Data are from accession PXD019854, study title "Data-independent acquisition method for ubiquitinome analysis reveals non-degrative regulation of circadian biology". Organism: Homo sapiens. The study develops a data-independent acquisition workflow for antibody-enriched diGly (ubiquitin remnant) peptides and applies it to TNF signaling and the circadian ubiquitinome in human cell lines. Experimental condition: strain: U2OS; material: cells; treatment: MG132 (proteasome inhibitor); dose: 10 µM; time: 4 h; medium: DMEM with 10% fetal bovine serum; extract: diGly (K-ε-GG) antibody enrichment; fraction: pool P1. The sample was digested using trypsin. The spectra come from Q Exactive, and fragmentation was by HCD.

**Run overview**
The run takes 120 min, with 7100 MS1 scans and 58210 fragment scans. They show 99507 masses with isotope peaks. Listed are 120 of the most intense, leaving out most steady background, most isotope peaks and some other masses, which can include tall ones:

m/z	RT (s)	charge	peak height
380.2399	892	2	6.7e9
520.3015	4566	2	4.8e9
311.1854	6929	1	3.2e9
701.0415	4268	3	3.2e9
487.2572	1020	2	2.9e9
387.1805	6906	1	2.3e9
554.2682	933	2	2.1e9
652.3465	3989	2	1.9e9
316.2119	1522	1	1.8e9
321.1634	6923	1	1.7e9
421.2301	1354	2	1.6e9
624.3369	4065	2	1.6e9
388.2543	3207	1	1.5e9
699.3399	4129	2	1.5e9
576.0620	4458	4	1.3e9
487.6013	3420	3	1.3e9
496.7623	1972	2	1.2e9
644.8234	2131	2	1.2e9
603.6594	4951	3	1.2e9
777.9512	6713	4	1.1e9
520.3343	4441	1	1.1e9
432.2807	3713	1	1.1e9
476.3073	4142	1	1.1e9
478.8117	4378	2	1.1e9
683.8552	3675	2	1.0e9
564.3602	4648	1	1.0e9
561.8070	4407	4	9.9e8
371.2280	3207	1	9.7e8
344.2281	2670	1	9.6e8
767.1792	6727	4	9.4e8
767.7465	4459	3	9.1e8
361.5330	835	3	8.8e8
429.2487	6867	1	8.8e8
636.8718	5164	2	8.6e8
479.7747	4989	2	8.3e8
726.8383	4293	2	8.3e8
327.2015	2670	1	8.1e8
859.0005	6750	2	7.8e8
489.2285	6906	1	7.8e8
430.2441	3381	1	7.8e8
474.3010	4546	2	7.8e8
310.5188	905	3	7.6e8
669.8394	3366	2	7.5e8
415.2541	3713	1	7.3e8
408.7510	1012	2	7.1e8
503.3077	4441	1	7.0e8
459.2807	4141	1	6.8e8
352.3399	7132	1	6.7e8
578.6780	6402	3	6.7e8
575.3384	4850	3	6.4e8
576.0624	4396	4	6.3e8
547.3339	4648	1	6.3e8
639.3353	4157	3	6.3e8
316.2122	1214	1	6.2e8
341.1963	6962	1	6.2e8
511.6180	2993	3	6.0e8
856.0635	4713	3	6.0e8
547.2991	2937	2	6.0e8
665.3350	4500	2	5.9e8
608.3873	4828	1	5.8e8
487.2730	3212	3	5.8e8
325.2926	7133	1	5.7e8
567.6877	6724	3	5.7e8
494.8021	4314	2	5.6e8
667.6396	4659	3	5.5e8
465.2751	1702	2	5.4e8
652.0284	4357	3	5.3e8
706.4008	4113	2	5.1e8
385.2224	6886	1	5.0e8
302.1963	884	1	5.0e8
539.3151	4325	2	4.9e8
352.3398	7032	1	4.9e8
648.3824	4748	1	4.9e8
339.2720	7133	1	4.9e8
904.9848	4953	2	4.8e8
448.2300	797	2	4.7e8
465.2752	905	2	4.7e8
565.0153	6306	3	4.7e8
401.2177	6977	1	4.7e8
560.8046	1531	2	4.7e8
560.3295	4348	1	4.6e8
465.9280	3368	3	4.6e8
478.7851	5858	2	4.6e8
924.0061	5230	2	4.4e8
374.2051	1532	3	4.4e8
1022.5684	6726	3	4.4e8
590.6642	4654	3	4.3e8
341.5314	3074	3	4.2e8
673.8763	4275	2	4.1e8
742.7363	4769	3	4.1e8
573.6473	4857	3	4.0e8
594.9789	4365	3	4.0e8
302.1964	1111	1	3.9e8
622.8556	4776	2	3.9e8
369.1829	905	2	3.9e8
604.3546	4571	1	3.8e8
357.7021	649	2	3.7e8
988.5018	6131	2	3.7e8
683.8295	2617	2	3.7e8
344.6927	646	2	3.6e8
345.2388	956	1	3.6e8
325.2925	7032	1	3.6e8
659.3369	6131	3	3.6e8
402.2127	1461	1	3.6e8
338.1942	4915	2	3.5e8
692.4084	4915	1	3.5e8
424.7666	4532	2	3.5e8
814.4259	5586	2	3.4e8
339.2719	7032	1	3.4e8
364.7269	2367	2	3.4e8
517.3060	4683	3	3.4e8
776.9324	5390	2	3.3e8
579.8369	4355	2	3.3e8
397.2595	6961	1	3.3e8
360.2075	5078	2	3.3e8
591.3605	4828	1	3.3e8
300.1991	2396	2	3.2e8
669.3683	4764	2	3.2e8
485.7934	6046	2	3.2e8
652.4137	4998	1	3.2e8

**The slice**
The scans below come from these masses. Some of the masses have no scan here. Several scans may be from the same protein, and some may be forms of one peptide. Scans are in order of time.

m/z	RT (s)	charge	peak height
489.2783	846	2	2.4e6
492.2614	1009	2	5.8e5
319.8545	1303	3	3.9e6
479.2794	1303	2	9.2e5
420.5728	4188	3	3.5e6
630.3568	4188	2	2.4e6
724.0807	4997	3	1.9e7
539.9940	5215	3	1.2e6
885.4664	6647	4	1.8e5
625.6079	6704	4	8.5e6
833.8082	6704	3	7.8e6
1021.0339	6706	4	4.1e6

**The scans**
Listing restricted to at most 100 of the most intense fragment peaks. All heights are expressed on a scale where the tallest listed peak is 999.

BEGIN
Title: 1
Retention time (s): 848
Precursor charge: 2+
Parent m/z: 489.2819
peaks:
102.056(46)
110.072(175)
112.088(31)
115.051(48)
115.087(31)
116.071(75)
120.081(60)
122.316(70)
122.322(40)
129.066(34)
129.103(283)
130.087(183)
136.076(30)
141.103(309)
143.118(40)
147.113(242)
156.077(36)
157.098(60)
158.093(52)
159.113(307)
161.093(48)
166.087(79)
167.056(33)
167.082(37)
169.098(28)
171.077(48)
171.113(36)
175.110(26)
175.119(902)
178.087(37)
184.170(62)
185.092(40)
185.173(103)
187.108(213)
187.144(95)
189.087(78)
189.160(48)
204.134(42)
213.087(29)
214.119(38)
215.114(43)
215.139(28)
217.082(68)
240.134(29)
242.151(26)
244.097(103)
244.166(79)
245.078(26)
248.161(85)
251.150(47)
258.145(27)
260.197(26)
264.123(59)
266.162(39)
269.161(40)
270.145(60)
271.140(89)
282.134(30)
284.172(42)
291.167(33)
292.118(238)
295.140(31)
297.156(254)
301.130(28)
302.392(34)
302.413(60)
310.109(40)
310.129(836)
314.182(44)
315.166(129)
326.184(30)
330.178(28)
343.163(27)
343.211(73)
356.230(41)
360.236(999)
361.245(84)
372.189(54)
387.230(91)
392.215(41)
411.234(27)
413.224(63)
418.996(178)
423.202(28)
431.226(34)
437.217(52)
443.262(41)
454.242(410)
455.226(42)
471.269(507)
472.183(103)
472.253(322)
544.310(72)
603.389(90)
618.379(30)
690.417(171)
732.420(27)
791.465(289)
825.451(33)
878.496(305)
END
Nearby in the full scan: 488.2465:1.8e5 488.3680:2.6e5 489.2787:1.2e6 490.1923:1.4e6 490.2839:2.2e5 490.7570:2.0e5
Best candidate: VSTSK[GG]ITK, probability 0.90
Protein: Coiled-coil domain-containing protein 138 (CCDC138, Q96M89)
Peak identities:
  129.103 y1-H2O
  130.087 y1-NH3
  147.113 y1
  159.113 a2
  169.098 b2-H2O
  187.108 b2
  248.161 y2
  270.145 b3-H2O
  361.245 y3
  387.230 y6-H2O++
  603.389 y4
  690.417 y5
  791.465 y6
  878.496 y7

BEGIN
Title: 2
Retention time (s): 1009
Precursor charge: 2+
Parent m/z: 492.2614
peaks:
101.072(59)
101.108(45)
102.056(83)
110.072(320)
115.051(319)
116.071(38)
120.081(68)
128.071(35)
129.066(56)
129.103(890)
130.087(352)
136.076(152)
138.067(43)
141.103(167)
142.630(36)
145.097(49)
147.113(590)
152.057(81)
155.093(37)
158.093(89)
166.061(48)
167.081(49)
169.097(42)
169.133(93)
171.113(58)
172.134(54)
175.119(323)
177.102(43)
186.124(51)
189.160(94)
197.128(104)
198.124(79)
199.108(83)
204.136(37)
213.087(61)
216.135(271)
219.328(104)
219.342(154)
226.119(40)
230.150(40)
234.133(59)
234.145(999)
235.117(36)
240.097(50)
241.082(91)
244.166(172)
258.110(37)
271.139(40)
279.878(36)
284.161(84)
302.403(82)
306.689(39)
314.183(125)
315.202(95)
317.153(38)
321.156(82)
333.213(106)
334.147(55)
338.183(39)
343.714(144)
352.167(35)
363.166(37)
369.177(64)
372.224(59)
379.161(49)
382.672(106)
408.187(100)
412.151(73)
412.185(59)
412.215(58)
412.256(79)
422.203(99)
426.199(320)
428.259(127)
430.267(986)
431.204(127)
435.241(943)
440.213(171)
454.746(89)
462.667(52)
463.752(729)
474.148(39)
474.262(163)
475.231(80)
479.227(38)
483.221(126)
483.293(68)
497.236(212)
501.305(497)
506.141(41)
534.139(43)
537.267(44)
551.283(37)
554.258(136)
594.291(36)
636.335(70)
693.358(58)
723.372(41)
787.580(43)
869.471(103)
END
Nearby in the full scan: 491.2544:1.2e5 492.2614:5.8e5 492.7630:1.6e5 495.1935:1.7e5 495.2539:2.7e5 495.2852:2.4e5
Best candidate: [Gln->pyro-Glu]-QEK[GG]APVSK, probability 0.99
Protein: Coiled-coil domain-containing protein 138 (CCDC138, Q96M89)
Peak identities:
  101.072 Imm-Q
  101.108 Imm-K
  102.056 Imm-E
  129.103 y1-H2O
  130.087 y1-NH3
  147.113 y1
  213.087 a2
  216.135 y2-H2O
  234.145 y2
  241.082 b2
  284.161 internal PVS
  315.202 y3-H2O
  317.153 b5-H2O++
  333.213 y3
  372.224 y6++
  412.256 y4-H2O
  430.267 y4
  483.221 b3
  483.293 y5-H2O
  501.305 y5
  554.258 b4

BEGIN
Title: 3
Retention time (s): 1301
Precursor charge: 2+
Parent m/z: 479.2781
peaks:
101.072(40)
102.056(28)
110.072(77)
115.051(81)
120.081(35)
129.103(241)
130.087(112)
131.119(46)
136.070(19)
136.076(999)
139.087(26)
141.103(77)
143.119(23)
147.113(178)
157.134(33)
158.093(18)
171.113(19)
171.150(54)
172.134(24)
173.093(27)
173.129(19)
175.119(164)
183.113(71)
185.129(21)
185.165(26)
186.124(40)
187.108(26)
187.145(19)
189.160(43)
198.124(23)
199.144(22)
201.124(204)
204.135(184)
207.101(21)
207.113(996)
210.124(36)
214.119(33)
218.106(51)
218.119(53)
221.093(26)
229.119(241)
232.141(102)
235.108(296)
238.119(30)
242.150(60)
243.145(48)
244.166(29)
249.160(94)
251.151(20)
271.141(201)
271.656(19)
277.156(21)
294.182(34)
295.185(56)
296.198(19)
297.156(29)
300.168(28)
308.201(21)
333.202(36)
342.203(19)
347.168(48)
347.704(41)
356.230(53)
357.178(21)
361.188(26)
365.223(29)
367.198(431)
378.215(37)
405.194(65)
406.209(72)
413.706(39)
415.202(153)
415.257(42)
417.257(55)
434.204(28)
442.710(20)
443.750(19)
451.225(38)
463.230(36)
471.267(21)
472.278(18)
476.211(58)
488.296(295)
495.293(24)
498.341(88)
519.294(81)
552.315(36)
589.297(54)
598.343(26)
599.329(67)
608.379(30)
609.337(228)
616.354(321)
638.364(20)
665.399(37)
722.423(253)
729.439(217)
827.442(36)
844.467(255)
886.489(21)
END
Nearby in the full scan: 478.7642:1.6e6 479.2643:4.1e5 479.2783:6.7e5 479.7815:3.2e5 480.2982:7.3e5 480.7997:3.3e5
Best candidate: IDIQAK[GG]R, probability 0.95
Protein: Coiled-coil domain-containing protein 138 (CCDC138, Q96M89)
Peak identities:
  101.072 Imm-Q
  158.093 y1-NH3
  175.119 y1
  201.124 a2
  229.119 b2
  300.168 y4-NH3++
  342.203 b3
  357.178 internal DIQ
  365.223 y5++
  417.257 y2
  471.267 y3-NH3
  488.296 y3
  598.343 y4-H2O
  599.329 y4-NH3
  616.354 y4
  729.439 y5
  827.442 y6-NH3
  844.467 y6

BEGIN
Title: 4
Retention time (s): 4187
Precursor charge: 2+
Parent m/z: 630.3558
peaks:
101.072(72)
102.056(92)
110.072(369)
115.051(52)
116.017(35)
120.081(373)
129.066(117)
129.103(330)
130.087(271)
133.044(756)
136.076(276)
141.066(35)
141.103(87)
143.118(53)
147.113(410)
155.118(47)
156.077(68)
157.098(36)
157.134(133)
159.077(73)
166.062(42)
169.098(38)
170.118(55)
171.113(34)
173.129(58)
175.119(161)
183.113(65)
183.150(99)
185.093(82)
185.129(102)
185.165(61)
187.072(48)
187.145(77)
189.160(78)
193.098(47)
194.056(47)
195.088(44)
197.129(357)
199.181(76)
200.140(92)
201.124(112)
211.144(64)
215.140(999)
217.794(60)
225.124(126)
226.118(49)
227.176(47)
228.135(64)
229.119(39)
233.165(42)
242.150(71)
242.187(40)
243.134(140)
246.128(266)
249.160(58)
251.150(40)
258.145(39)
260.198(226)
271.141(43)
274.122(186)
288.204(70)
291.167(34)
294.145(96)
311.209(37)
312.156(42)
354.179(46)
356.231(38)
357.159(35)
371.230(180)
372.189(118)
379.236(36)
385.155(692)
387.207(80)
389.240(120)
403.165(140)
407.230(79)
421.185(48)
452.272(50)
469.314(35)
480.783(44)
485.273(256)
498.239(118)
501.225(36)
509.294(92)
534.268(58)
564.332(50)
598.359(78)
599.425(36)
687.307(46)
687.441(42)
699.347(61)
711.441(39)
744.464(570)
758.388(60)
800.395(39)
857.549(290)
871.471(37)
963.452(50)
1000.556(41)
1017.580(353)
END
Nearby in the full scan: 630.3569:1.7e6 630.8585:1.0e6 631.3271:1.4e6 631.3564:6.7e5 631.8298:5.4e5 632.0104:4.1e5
Best candidate: EIC[Carbamidomethyl]LLK[GG]ELK, probability 0.99
Protein: Cyclin-dependent kinase 5 (CDK5, Q00535)
Peak identities:
  102.056 a1
  129.103 y1-H2O
  130.087 y1-NH3
  133.044 Imm-C(cam)
  147.113 y1
  215.140 a2
  225.124 b2-H2O
  242.187 y2-H2O
  243.134 b2
  260.198 y2
  371.230 y3-H2O
  385.155 b3-H2O
  387.207 internal IC[Carbamidomethyl]L
  389.240 y3
  403.165 b3
  469.314 internal LLK[GG]
  485.273 internal LK[GG]E
  498.239 b4-H2O
  509.294 y7++
  598.359 internal LLK[GG]E
  744.464 y5
  857.549 y6
  871.471 b6
  1000.556 y7-NH3
  1017.580 y7
Apparently also in the isolation window: ALIYLWHGC[Carbamidomethyl]K, charge 2, m/z 630.83; its peaks: b2 185.129, y4 501.225, y5 687.307, y6 800.395, y7 963.452

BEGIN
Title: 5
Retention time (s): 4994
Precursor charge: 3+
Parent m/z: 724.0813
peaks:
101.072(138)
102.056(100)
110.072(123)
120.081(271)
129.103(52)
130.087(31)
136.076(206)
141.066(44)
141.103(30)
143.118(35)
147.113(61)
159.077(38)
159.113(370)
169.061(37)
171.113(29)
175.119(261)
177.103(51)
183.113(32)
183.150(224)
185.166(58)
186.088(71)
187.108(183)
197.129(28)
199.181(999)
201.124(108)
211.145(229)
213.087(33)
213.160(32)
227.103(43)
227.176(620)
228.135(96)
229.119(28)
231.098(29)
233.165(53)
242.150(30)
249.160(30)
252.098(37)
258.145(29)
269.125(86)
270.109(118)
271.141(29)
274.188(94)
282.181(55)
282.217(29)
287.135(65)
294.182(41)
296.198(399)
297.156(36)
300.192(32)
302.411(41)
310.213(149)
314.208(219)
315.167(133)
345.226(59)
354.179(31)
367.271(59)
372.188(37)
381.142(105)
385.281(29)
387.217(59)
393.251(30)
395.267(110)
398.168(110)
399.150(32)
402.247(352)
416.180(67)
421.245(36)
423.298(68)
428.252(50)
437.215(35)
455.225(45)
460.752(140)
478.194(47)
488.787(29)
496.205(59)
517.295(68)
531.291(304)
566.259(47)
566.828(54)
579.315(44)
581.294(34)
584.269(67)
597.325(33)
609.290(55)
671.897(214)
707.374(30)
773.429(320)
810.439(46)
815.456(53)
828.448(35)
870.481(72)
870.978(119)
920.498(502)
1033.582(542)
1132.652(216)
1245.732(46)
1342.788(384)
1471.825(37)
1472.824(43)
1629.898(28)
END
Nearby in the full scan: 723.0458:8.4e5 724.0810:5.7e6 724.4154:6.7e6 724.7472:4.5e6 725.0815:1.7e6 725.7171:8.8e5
Best candidate: ILSVQGTEPLVLFK[GG]EGAVR, probability 0.99
Protein: Nucleolar protein 11 (NOL11, Q9H8H0)
Peak identities:
  101.072 Imm-Q
  102.056 Imm-E
  120.081 Imm-F
  141.066 internal GT-H2O
  143.118 internal AV-CO
  159.077 internal GT
  159.113 internal SV-CO
  171.113 internal AV
  175.119 y1
  183.113 internal LS-H2O
  183.150 internal PL-CO
  185.166 internal LV-CO
  186.088 internal QG
  187.108 internal SV
  199.181 a2
  201.124 internal LS
  211.145 internal PL
  213.087 internal TE-H2O
  213.160 internal LV
  227.103 internal EP
  227.176 b2
  228.135 internal VQ
  231.098 internal TE
  269.125 internal QGT-H2O
  274.188 y2
  282.181 internal LSV-H2O
  287.135 internal QGT
  296.198 b3-H2O
  297.156 internal SVQ-H2O
  300.192 internal LSV
  310.213 internal PLV
  314.208 b3
  315.167 internal SVQ
  345.226 y3
  354.179 internal K[GG]E-H2O
  372.188 internal K[GG]E
  387.217 y6++
  395.267 b4-H2O
  402.247 y4
  416.180 internal QGTE
  423.298 internal PLVL
  428.252 internal LSVQ
  460.752 y7++
  517.295 y8++
  531.291 y5
  566.828 y9++
  671.897 y11++
  773.429 y6
  810.439 b8-H2O
  815.456 y14++
  828.448 b8
  870.481 y15-H2O++
  870.978 y15-NH3++
  920.498 y7
  1033.582 y8
  1132.652 y9
  1245.732 y10
  1342.788 y11
  1471.825 y12
  1472.824 y12 isotope
  1629.898 y14

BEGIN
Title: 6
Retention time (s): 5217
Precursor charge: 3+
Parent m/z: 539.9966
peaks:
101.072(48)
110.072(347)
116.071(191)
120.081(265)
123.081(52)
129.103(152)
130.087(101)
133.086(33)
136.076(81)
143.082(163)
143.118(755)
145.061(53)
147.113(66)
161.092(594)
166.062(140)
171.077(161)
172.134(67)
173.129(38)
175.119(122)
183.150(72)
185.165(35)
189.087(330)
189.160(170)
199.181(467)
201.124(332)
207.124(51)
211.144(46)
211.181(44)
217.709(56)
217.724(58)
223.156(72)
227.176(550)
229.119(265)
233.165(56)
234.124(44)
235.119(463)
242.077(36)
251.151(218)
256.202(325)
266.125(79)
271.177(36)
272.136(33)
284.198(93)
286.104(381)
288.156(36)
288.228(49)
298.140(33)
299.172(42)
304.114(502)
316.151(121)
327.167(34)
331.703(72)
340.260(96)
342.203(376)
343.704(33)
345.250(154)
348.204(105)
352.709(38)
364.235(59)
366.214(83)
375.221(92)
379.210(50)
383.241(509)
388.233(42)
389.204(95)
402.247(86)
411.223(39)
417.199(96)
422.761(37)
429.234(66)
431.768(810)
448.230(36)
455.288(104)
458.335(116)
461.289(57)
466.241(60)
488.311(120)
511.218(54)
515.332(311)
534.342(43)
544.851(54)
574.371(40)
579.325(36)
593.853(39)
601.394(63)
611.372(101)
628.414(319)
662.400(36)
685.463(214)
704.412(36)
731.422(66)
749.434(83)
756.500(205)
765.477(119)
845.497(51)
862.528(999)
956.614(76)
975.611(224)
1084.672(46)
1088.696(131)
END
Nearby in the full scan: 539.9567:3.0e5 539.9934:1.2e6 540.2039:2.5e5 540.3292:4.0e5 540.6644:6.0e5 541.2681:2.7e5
Best candidate: TSDIIILPHIILNR, probability 0.99
Protein: Metal transporter CNNM2 (CNNM2, Q9H8M5)
Peak identities:
  110.072 Imm-H
  161.092 a2
  171.077 b2-H2O
  175.119 y1
  183.150 internal LP-CO
  189.087 b2
  199.181 internal II-CO
  201.124 internal DI-CO
  207.124 internal PH-CO
  211.144 internal LP
  223.156 internal HI-CO
  227.176 internal II
  229.119 internal DI
  235.119 internal PH
  251.151 internal HI
  272.136 y2-NH3
  286.104 b3-H2O
  298.140 internal SDI-H2O
  304.114 b3
  316.151 internal SDI
  340.260 internal III
  342.203 internal DII
  348.204 internal LPH
  364.235 internal HII
  383.241 y6++
  389.204 a4
  402.247 y3
  417.199 b4
  429.234 internal SDII
  431.768 y7++
  455.288 internal DIII
  461.289 internal ILPH
  488.311 y8++
  515.332 y4
  544.851 y9++
  574.371 internal PHIIL
  601.394 y10++
  628.414 y5
  765.477 y6
  845.497 y7-NH3
  862.528 y7
  975.611 y8
  1088.696 y9

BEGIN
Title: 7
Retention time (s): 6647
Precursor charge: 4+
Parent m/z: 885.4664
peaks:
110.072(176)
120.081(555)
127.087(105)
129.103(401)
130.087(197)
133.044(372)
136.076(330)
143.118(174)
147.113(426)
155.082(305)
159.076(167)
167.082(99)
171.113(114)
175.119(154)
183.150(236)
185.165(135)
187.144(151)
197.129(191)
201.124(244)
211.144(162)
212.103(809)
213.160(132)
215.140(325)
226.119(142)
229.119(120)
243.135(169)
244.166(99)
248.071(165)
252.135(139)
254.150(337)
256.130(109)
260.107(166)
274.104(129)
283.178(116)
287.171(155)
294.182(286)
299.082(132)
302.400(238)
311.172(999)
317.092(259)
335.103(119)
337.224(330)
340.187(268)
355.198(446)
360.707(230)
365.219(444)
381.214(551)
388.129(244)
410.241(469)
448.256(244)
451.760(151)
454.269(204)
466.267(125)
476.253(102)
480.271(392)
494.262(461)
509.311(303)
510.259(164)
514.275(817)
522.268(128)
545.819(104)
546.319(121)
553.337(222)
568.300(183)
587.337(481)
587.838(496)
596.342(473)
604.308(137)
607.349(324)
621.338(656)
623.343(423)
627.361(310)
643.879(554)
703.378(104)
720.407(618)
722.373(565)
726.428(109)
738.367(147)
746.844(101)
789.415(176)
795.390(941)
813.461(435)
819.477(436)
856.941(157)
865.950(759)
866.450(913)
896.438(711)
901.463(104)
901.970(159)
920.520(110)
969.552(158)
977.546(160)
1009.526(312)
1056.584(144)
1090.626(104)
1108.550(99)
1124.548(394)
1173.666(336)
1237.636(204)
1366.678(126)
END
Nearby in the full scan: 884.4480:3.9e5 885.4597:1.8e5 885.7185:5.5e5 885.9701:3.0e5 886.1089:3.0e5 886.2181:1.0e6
Best candidate: PNVPNVVVTGLTLVC[Carbamidomethyl]SSAPGPLELDLTGDLESFK, probability 0.99
Protein: Rho GDP-dissociation inhibitor 1 (ARHGDIA, P52565)
Peak identities:
  120.081 Imm-F
  129.103 y1-H2O
  130.087 y1-NH3
  133.044 Imm-C(cam)
  147.113 y1
  212.103 b2
  226.119 internal APG
  252.135 internal PGP
  256.130 internal SAP
  274.104 internal TGD
  283.178 a3
  294.182 y2
  311.172 b3
  317.092 internal C[Carbamidomethyl]SS-H2O
  335.103 internal C[Carbamidomethyl]SS
  340.187 internal PLE
  365.219 internal PGPL
  381.214 y3
  410.241 internal VPNV
  494.262 internal PGPLE
  509.311 internal PNVVV
  510.259 y4
  522.268 b5
  568.300 internal PLELD
  604.308 b6-NH3
  607.349 internal PGPLEL
  621.338 b6
  623.343 y5
  703.378 b7-NH3
  720.407 b7
  738.367 y6
  795.390 y7
  819.477 b8
  856.941 y16-H2O++
  865.950 y16++
  866.450 y16++ isotope
  896.438 y8
  901.463 y17++
  901.970 y17++ isotope
  920.520 b9
  977.546 b10
  1009.526 y9
  1090.626 b11
  1124.548 y10
  1173.666 b12-H2O
  1237.636 y11
  1366.678 y12

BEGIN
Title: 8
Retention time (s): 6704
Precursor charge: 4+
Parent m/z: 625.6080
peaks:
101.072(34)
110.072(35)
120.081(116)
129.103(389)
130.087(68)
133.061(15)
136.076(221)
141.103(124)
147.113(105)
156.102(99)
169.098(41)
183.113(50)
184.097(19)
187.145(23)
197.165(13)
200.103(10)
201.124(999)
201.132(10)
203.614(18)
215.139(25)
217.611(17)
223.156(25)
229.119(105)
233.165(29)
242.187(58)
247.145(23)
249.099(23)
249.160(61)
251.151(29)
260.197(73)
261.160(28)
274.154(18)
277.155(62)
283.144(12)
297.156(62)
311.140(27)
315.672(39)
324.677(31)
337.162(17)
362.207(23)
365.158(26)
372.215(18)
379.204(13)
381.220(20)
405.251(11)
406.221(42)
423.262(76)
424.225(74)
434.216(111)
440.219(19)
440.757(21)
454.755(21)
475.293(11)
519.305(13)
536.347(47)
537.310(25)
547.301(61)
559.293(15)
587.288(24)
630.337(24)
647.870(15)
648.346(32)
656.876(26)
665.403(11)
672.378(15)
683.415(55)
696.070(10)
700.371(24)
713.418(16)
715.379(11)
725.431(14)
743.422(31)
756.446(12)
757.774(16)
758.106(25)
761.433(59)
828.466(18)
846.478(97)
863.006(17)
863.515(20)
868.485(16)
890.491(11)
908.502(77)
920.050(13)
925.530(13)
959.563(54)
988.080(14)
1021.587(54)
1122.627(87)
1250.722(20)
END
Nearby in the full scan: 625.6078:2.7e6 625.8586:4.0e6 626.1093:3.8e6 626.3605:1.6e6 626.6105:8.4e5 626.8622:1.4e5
Best candidate: DIPAQHITLFLKYLYFLYLK, probability 0.99
Protein: Nucleolar protein 11 (NOL11, Q9H8H0)
Peak identities:
  101.072 Imm-Q
  110.072 Imm-H
  120.081 Imm-F
  129.103 y1-H2O
  130.087 y1-NH3
  136.076 Imm-Y
  141.103 internal PA-CO
  147.113 y1
  169.098 internal PA
  187.145 internal IT-CO
  200.103 internal AQ
  201.124 a2
  215.139 internal IT
  223.156 internal HI-CO
  229.119 b2
  233.165 internal LF-CO
  242.187 y2-H2O
  249.160 internal YL-CO
  251.151 internal HI
  260.197 y2
  261.160 internal LF
  277.155 internal YL
  283.144 internal YF-CO
  297.156 internal PAQ
  311.140 internal YF
  337.162 internal AQH
  362.207 internal TLF
  405.251 y3-H2O
  423.262 y3
  424.225 internal LYF
  434.216 internal PAQH
  440.219 internal YLY
  475.293 internal ITLF
  536.347 y4
  537.310 internal LYFL
  547.301 internal PAQHI
  587.288 internal YLYF
  648.346 internal PAQHIT
  683.415 y5
  757.774 y18+++
  758.106 y18+++ isotope
  846.478 y6
  863.006 y13++
  863.515 y13++ isotope
  959.563 y7
  988.080 y15++
  1122.627 y8
  1250.722 y9

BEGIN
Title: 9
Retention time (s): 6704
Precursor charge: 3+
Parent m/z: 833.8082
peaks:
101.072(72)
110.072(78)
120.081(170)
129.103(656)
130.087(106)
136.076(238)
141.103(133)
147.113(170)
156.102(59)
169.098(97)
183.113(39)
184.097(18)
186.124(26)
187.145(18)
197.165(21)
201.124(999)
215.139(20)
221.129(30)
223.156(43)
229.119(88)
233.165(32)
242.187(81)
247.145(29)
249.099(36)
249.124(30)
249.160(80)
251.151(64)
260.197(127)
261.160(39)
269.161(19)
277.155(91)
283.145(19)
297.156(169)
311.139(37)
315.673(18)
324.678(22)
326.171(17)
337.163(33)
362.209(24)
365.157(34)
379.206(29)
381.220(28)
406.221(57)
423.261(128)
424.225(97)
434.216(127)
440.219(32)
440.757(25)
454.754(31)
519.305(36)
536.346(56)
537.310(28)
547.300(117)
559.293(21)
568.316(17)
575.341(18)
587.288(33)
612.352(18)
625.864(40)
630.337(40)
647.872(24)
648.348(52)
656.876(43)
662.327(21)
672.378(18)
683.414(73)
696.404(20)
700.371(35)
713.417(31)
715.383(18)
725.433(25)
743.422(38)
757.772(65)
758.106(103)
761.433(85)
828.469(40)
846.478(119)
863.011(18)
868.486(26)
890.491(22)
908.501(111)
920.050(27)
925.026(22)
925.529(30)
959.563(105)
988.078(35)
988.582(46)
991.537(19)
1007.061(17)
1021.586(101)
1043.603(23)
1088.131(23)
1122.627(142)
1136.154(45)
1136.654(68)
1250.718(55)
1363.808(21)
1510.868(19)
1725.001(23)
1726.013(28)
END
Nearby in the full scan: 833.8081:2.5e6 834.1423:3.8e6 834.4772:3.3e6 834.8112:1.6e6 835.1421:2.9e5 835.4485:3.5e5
Same neutral mass as scan 8, at another charge and at about the same time. Recurring here: that scan's y5, y6, y7, y8, y9, y13++, y15++ and y18+++.
Best candidate: DIPAQHITLFLKYLYFLYLK, probability 0.99
Protein: Nucleolar protein 11 (NOL11, Q9H8H0)
Peak identities:
  101.072 Imm-Q
  110.072 Imm-H
  120.081 Imm-F
  129.103 y1-H2O
  130.087 y1-NH3
  136.076 Imm-Y
  141.103 internal PA-CO
  147.113 y1
  169.098 internal PA
  187.145 internal IT-CO
  201.124 a2
  215.139 internal IT
  223.156 internal HI-CO
  229.119 b2
  233.165 internal LF-CO
  242.187 y2-H2O
  249.160 internal YL-CO
  251.151 internal HI
  260.197 y2
  261.160 internal LF
  277.155 internal YL
  283.145 internal YF-CO
  297.156 internal PAQ
  311.139 internal YF
  326.171 b3
  337.163 internal AQH
  362.209 internal TLF
  379.206 b7-H2O++
  423.261 y3
  424.225 internal LYF
  434.216 internal PAQH
  440.219 internal YLY
  536.346 y4
  537.310 internal LYFL
  547.300 internal PAQHI
  568.316 internal KYLY
  587.288 internal YLYF
  625.864 y9++
  648.348 internal PAQHIT
  662.327 b6
  683.414 y5
  757.772 y18+++
  758.106 y18+++ isotope
  846.478 y6
  863.011 y13++
  959.563 y7
  988.078 y15++
  988.582 y15++ isotope
  1043.603 y16-NH3++
  1122.627 y8
  1136.154 y18++
  1136.654 y18++ isotope
  1250.718 y9
  1363.808 y10
  1510.868 y11
  1725.001 y13
  1726.013 y13 isotope

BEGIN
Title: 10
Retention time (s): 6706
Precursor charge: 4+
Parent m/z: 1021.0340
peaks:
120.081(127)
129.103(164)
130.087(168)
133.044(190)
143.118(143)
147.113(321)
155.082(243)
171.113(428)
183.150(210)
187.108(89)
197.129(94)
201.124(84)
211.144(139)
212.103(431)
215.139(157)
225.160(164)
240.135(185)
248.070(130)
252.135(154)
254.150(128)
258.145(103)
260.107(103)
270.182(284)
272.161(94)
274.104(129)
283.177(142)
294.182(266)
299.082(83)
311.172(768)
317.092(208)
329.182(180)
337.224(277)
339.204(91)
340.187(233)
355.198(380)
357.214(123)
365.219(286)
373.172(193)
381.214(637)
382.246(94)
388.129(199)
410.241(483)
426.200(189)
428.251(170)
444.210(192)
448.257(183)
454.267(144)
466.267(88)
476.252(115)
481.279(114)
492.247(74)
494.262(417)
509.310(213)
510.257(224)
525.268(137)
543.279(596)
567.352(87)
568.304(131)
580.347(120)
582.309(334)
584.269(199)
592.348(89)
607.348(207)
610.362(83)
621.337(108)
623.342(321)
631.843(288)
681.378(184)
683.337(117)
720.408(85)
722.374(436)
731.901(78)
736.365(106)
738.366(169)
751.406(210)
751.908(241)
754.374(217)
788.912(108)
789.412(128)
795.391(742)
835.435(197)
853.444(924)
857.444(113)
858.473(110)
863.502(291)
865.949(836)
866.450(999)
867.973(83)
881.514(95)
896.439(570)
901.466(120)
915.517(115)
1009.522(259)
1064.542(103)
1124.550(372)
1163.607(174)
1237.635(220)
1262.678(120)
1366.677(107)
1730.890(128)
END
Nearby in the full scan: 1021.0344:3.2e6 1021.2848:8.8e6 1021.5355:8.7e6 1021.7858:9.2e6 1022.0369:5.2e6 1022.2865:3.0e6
Relative to scan 7, this peptide measures about 542.27 Da heavier. Recurring here: that scan's y7, y8, y9, y10, y11, y12, y16++ and y17++. Moved by the same mass: that scan's b2 to 754.374 (b8 here), b3 to 853.444 (b9 here), b5 to 1064.542 (b11 here), b6 to 1163.607 (b12 here), b7 to 1262.678 (b13 here).
Best candidate: VAVSADPNVPNVVVTGLTLVC[Carbamidomethyl]SSAPGPLELDLTGDLESFK, probability 0.99
Protein: Rho GDP-dissociation inhibitor 1 (ARHGDIA, P52565)
Peak identities:
  120.081 Imm-F
  129.103 y1-H2O
  130.087 y1-NH3
  133.044 Imm-C(cam)
  143.118 a2
  147.113 y1
  155.082 internal PG
  171.113 b2
  183.150 internal PL-CO
  187.108 internal VS
  197.129 internal VP
  201.124 internal VT
  211.144 internal PL
  212.103 internal PN
  215.139 internal LT
  240.135 internal AVS-H2O
  248.070 internal C[Carbamidomethyl]S
  252.135 internal PGP
  254.150 internal TGL-H2O
  258.145 internal AVS
  260.107 internal VC[Carbamidomethyl]
  270.182 b3
  272.161 internal TGL
  274.104 internal SAD
  294.182 y2
  311.172 internal PNV
  329.182 internal AVSA
  339.204 b4-H2O
  340.187 internal PLE
  357.214 b4
  365.219 internal PGPL
  373.172 internal VSAD
  381.214 y3
  410.241 b5-H2O
  426.200 internal DPNV
  428.251 b5
  492.247 y4-H2O
  494.262 internal PGPLE
  509.310 internal PNVVV
  510.257 y4
  525.268 b6-H2O
  543.279 b6
  607.348 internal PGPLEL
  621.337 internal PNVPNV
  623.342 y5
  736.365 b8-H2O
  738.366 y6
  754.374 b8
  788.912 y14++
  789.412 y14++ isotope
  795.391 y7
  835.435 b9-H2O
  853.444 b9
  865.949 y16++
  866.450 y16++ isotope
  896.439 y8
  901.466 y17++
  1009.522 y9
  1064.542 b11
  1124.550 y10
  1163.607 b12
  1237.635 y11
  1262.678 b13
  1366.677 y12
  1730.890 y16

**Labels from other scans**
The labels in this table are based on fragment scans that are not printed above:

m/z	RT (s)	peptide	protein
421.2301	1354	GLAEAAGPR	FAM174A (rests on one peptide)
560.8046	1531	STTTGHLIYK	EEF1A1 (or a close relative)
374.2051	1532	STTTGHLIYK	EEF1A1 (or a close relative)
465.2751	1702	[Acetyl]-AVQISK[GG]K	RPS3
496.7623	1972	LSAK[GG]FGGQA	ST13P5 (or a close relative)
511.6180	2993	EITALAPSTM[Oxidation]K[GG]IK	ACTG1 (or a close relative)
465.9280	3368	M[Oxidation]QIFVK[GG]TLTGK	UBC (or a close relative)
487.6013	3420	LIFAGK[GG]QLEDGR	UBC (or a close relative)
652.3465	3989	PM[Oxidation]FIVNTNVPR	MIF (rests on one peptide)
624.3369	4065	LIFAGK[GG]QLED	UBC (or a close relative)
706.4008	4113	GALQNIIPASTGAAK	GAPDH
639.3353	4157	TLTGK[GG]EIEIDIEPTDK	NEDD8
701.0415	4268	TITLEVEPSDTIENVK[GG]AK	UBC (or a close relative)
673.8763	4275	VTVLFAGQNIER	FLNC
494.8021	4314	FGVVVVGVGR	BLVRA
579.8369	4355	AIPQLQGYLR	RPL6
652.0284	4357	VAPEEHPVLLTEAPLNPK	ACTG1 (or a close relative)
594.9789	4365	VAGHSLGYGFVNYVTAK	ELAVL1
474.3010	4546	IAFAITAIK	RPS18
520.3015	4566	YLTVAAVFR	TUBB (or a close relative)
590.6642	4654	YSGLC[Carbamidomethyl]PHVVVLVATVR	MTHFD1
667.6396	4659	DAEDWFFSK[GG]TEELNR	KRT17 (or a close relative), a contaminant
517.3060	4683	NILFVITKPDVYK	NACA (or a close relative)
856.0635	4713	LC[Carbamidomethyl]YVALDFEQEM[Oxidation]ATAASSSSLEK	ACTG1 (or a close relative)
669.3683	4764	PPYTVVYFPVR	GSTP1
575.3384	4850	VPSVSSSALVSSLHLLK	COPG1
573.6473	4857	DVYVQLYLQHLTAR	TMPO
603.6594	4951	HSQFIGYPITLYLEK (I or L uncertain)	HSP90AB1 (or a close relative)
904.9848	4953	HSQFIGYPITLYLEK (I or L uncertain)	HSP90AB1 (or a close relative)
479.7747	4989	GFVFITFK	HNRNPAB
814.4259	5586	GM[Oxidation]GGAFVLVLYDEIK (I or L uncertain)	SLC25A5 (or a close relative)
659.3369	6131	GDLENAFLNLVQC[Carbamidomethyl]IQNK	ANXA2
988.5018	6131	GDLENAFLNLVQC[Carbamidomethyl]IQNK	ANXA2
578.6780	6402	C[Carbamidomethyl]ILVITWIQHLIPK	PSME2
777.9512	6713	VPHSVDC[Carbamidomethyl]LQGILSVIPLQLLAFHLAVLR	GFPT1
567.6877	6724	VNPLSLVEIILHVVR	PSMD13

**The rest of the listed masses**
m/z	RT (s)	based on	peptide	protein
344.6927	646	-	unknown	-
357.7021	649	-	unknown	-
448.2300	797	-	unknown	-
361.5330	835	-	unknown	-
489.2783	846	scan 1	VSTSK[GG]ITK	CCDC138
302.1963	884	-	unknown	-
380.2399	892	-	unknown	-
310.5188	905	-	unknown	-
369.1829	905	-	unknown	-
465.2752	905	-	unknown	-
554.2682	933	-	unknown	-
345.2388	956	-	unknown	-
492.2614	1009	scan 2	[Gln->pyro-Glu]-QEK[GG]APVSK	CCDC138
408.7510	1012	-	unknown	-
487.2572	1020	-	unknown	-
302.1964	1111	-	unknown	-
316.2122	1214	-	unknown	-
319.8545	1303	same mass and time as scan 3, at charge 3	IDIQAK[GG]R	CCDC138
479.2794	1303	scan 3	IDIQAK[GG]R	CCDC138
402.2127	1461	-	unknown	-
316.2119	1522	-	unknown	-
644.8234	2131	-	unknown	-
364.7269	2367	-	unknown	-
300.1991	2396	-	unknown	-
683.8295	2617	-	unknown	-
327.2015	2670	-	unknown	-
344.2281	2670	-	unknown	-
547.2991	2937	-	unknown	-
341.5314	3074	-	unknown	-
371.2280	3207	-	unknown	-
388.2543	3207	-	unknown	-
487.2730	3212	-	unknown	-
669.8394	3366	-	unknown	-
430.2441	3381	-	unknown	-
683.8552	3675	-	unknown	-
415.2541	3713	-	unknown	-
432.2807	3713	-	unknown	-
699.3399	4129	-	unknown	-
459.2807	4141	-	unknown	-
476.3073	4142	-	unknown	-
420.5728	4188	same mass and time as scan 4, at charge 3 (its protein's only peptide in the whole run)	EIC[Carbamidomethyl]LLK[GG]ELK	CDK5 (rests on one peptide)
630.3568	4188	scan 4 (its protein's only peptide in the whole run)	EIC[Carbamidomethyl]LLK[GG]ELK	CDK5 (rests on one peptide)
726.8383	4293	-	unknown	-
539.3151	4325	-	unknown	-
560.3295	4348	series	likely an ethoxylated polymer, in a series with steps of C2H4O	-
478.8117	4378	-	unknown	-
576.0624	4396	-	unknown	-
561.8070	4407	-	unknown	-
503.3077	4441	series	likely an ethoxylated polymer, in a series with steps of C2H4O	-
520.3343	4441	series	likely an ethoxylated polymer, in a series with steps of C2H4O	-
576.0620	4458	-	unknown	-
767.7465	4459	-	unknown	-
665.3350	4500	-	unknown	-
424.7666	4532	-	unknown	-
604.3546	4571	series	likely an ethoxylated polymer, in a series with steps of C2H4O	-
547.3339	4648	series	likely an ethoxylated polymer, in a series with steps of C2H4O	-
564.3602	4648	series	likely an ethoxylated polymer, in a series with steps of C2H4O	-
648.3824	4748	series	likely an ethoxylated polymer, in a series with steps of C2H4O	-
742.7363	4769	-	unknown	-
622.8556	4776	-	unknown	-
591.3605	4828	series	likely an ethoxylated polymer, in a series with steps of C2H4O	-
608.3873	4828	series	likely an ethoxylated polymer, in a series with steps of C2H4O	-
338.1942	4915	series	likely an ethoxylated polymer, in a series with steps of C2H4O	-
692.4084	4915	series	likely an ethoxylated polymer, in a series with steps of C2H4O	-
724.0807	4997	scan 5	ILSVQGTEPLVLFK[GG]EGAVR	NOL11
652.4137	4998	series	likely an ethoxylated polymer, in a series with steps of C2H4O	-
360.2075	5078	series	likely an ethoxylated polymer, in a series with steps of C2H4O	-
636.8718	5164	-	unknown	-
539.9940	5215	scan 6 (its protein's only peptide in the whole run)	TSDIIILPHIILNR	CNNM2 (rests on one peptide)
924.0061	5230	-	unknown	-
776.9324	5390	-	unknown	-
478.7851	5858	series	likely an ethoxylated polymer, in a series with steps of C2H4O	-
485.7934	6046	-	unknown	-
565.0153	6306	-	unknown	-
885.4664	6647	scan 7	PNVPNVVVTGLTLVC[Carbamidomethyl]SSAPGPLELDLTGDLESFK	ARHGDIA
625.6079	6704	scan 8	DIPAQHITLFLKYLYFLYLK	NOL11
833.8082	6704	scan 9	DIPAQHITLFLKYLYFLYLK	NOL11
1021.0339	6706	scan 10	VAVSADPNVPNVVVTGLTLVC[Carbamidomethyl]SSAPGPLELDLTGDLESFK	ARHGDIA
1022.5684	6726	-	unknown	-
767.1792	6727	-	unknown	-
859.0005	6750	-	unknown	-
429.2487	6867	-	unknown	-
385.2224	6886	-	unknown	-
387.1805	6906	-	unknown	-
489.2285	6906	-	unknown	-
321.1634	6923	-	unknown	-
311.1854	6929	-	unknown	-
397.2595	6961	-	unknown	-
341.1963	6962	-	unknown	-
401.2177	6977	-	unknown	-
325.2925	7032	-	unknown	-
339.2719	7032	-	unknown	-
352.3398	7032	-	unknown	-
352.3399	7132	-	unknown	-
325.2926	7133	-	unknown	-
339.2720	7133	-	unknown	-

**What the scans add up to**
- Scans 1, 2 and 3: 3 peptides of Coiled-coil domain-containing protein 138 (CCDC138, Q96M89). These scans cover residues 116-123, 296-302 and 337-344 of its 665 residues.
- Scans 5, 8 and 9: 2 peptides of Nucleolar protein 11 (NOL11, Q9H8H0). These scans cover residues 112-130 and 607-626 of its 719 residues.
- Scans 7 and 10: 2 peptides of Rho GDP-dissociation inhibitor 1 (ARHGDIA, P52565). These scans cover residues 59-98 of its 204 residues.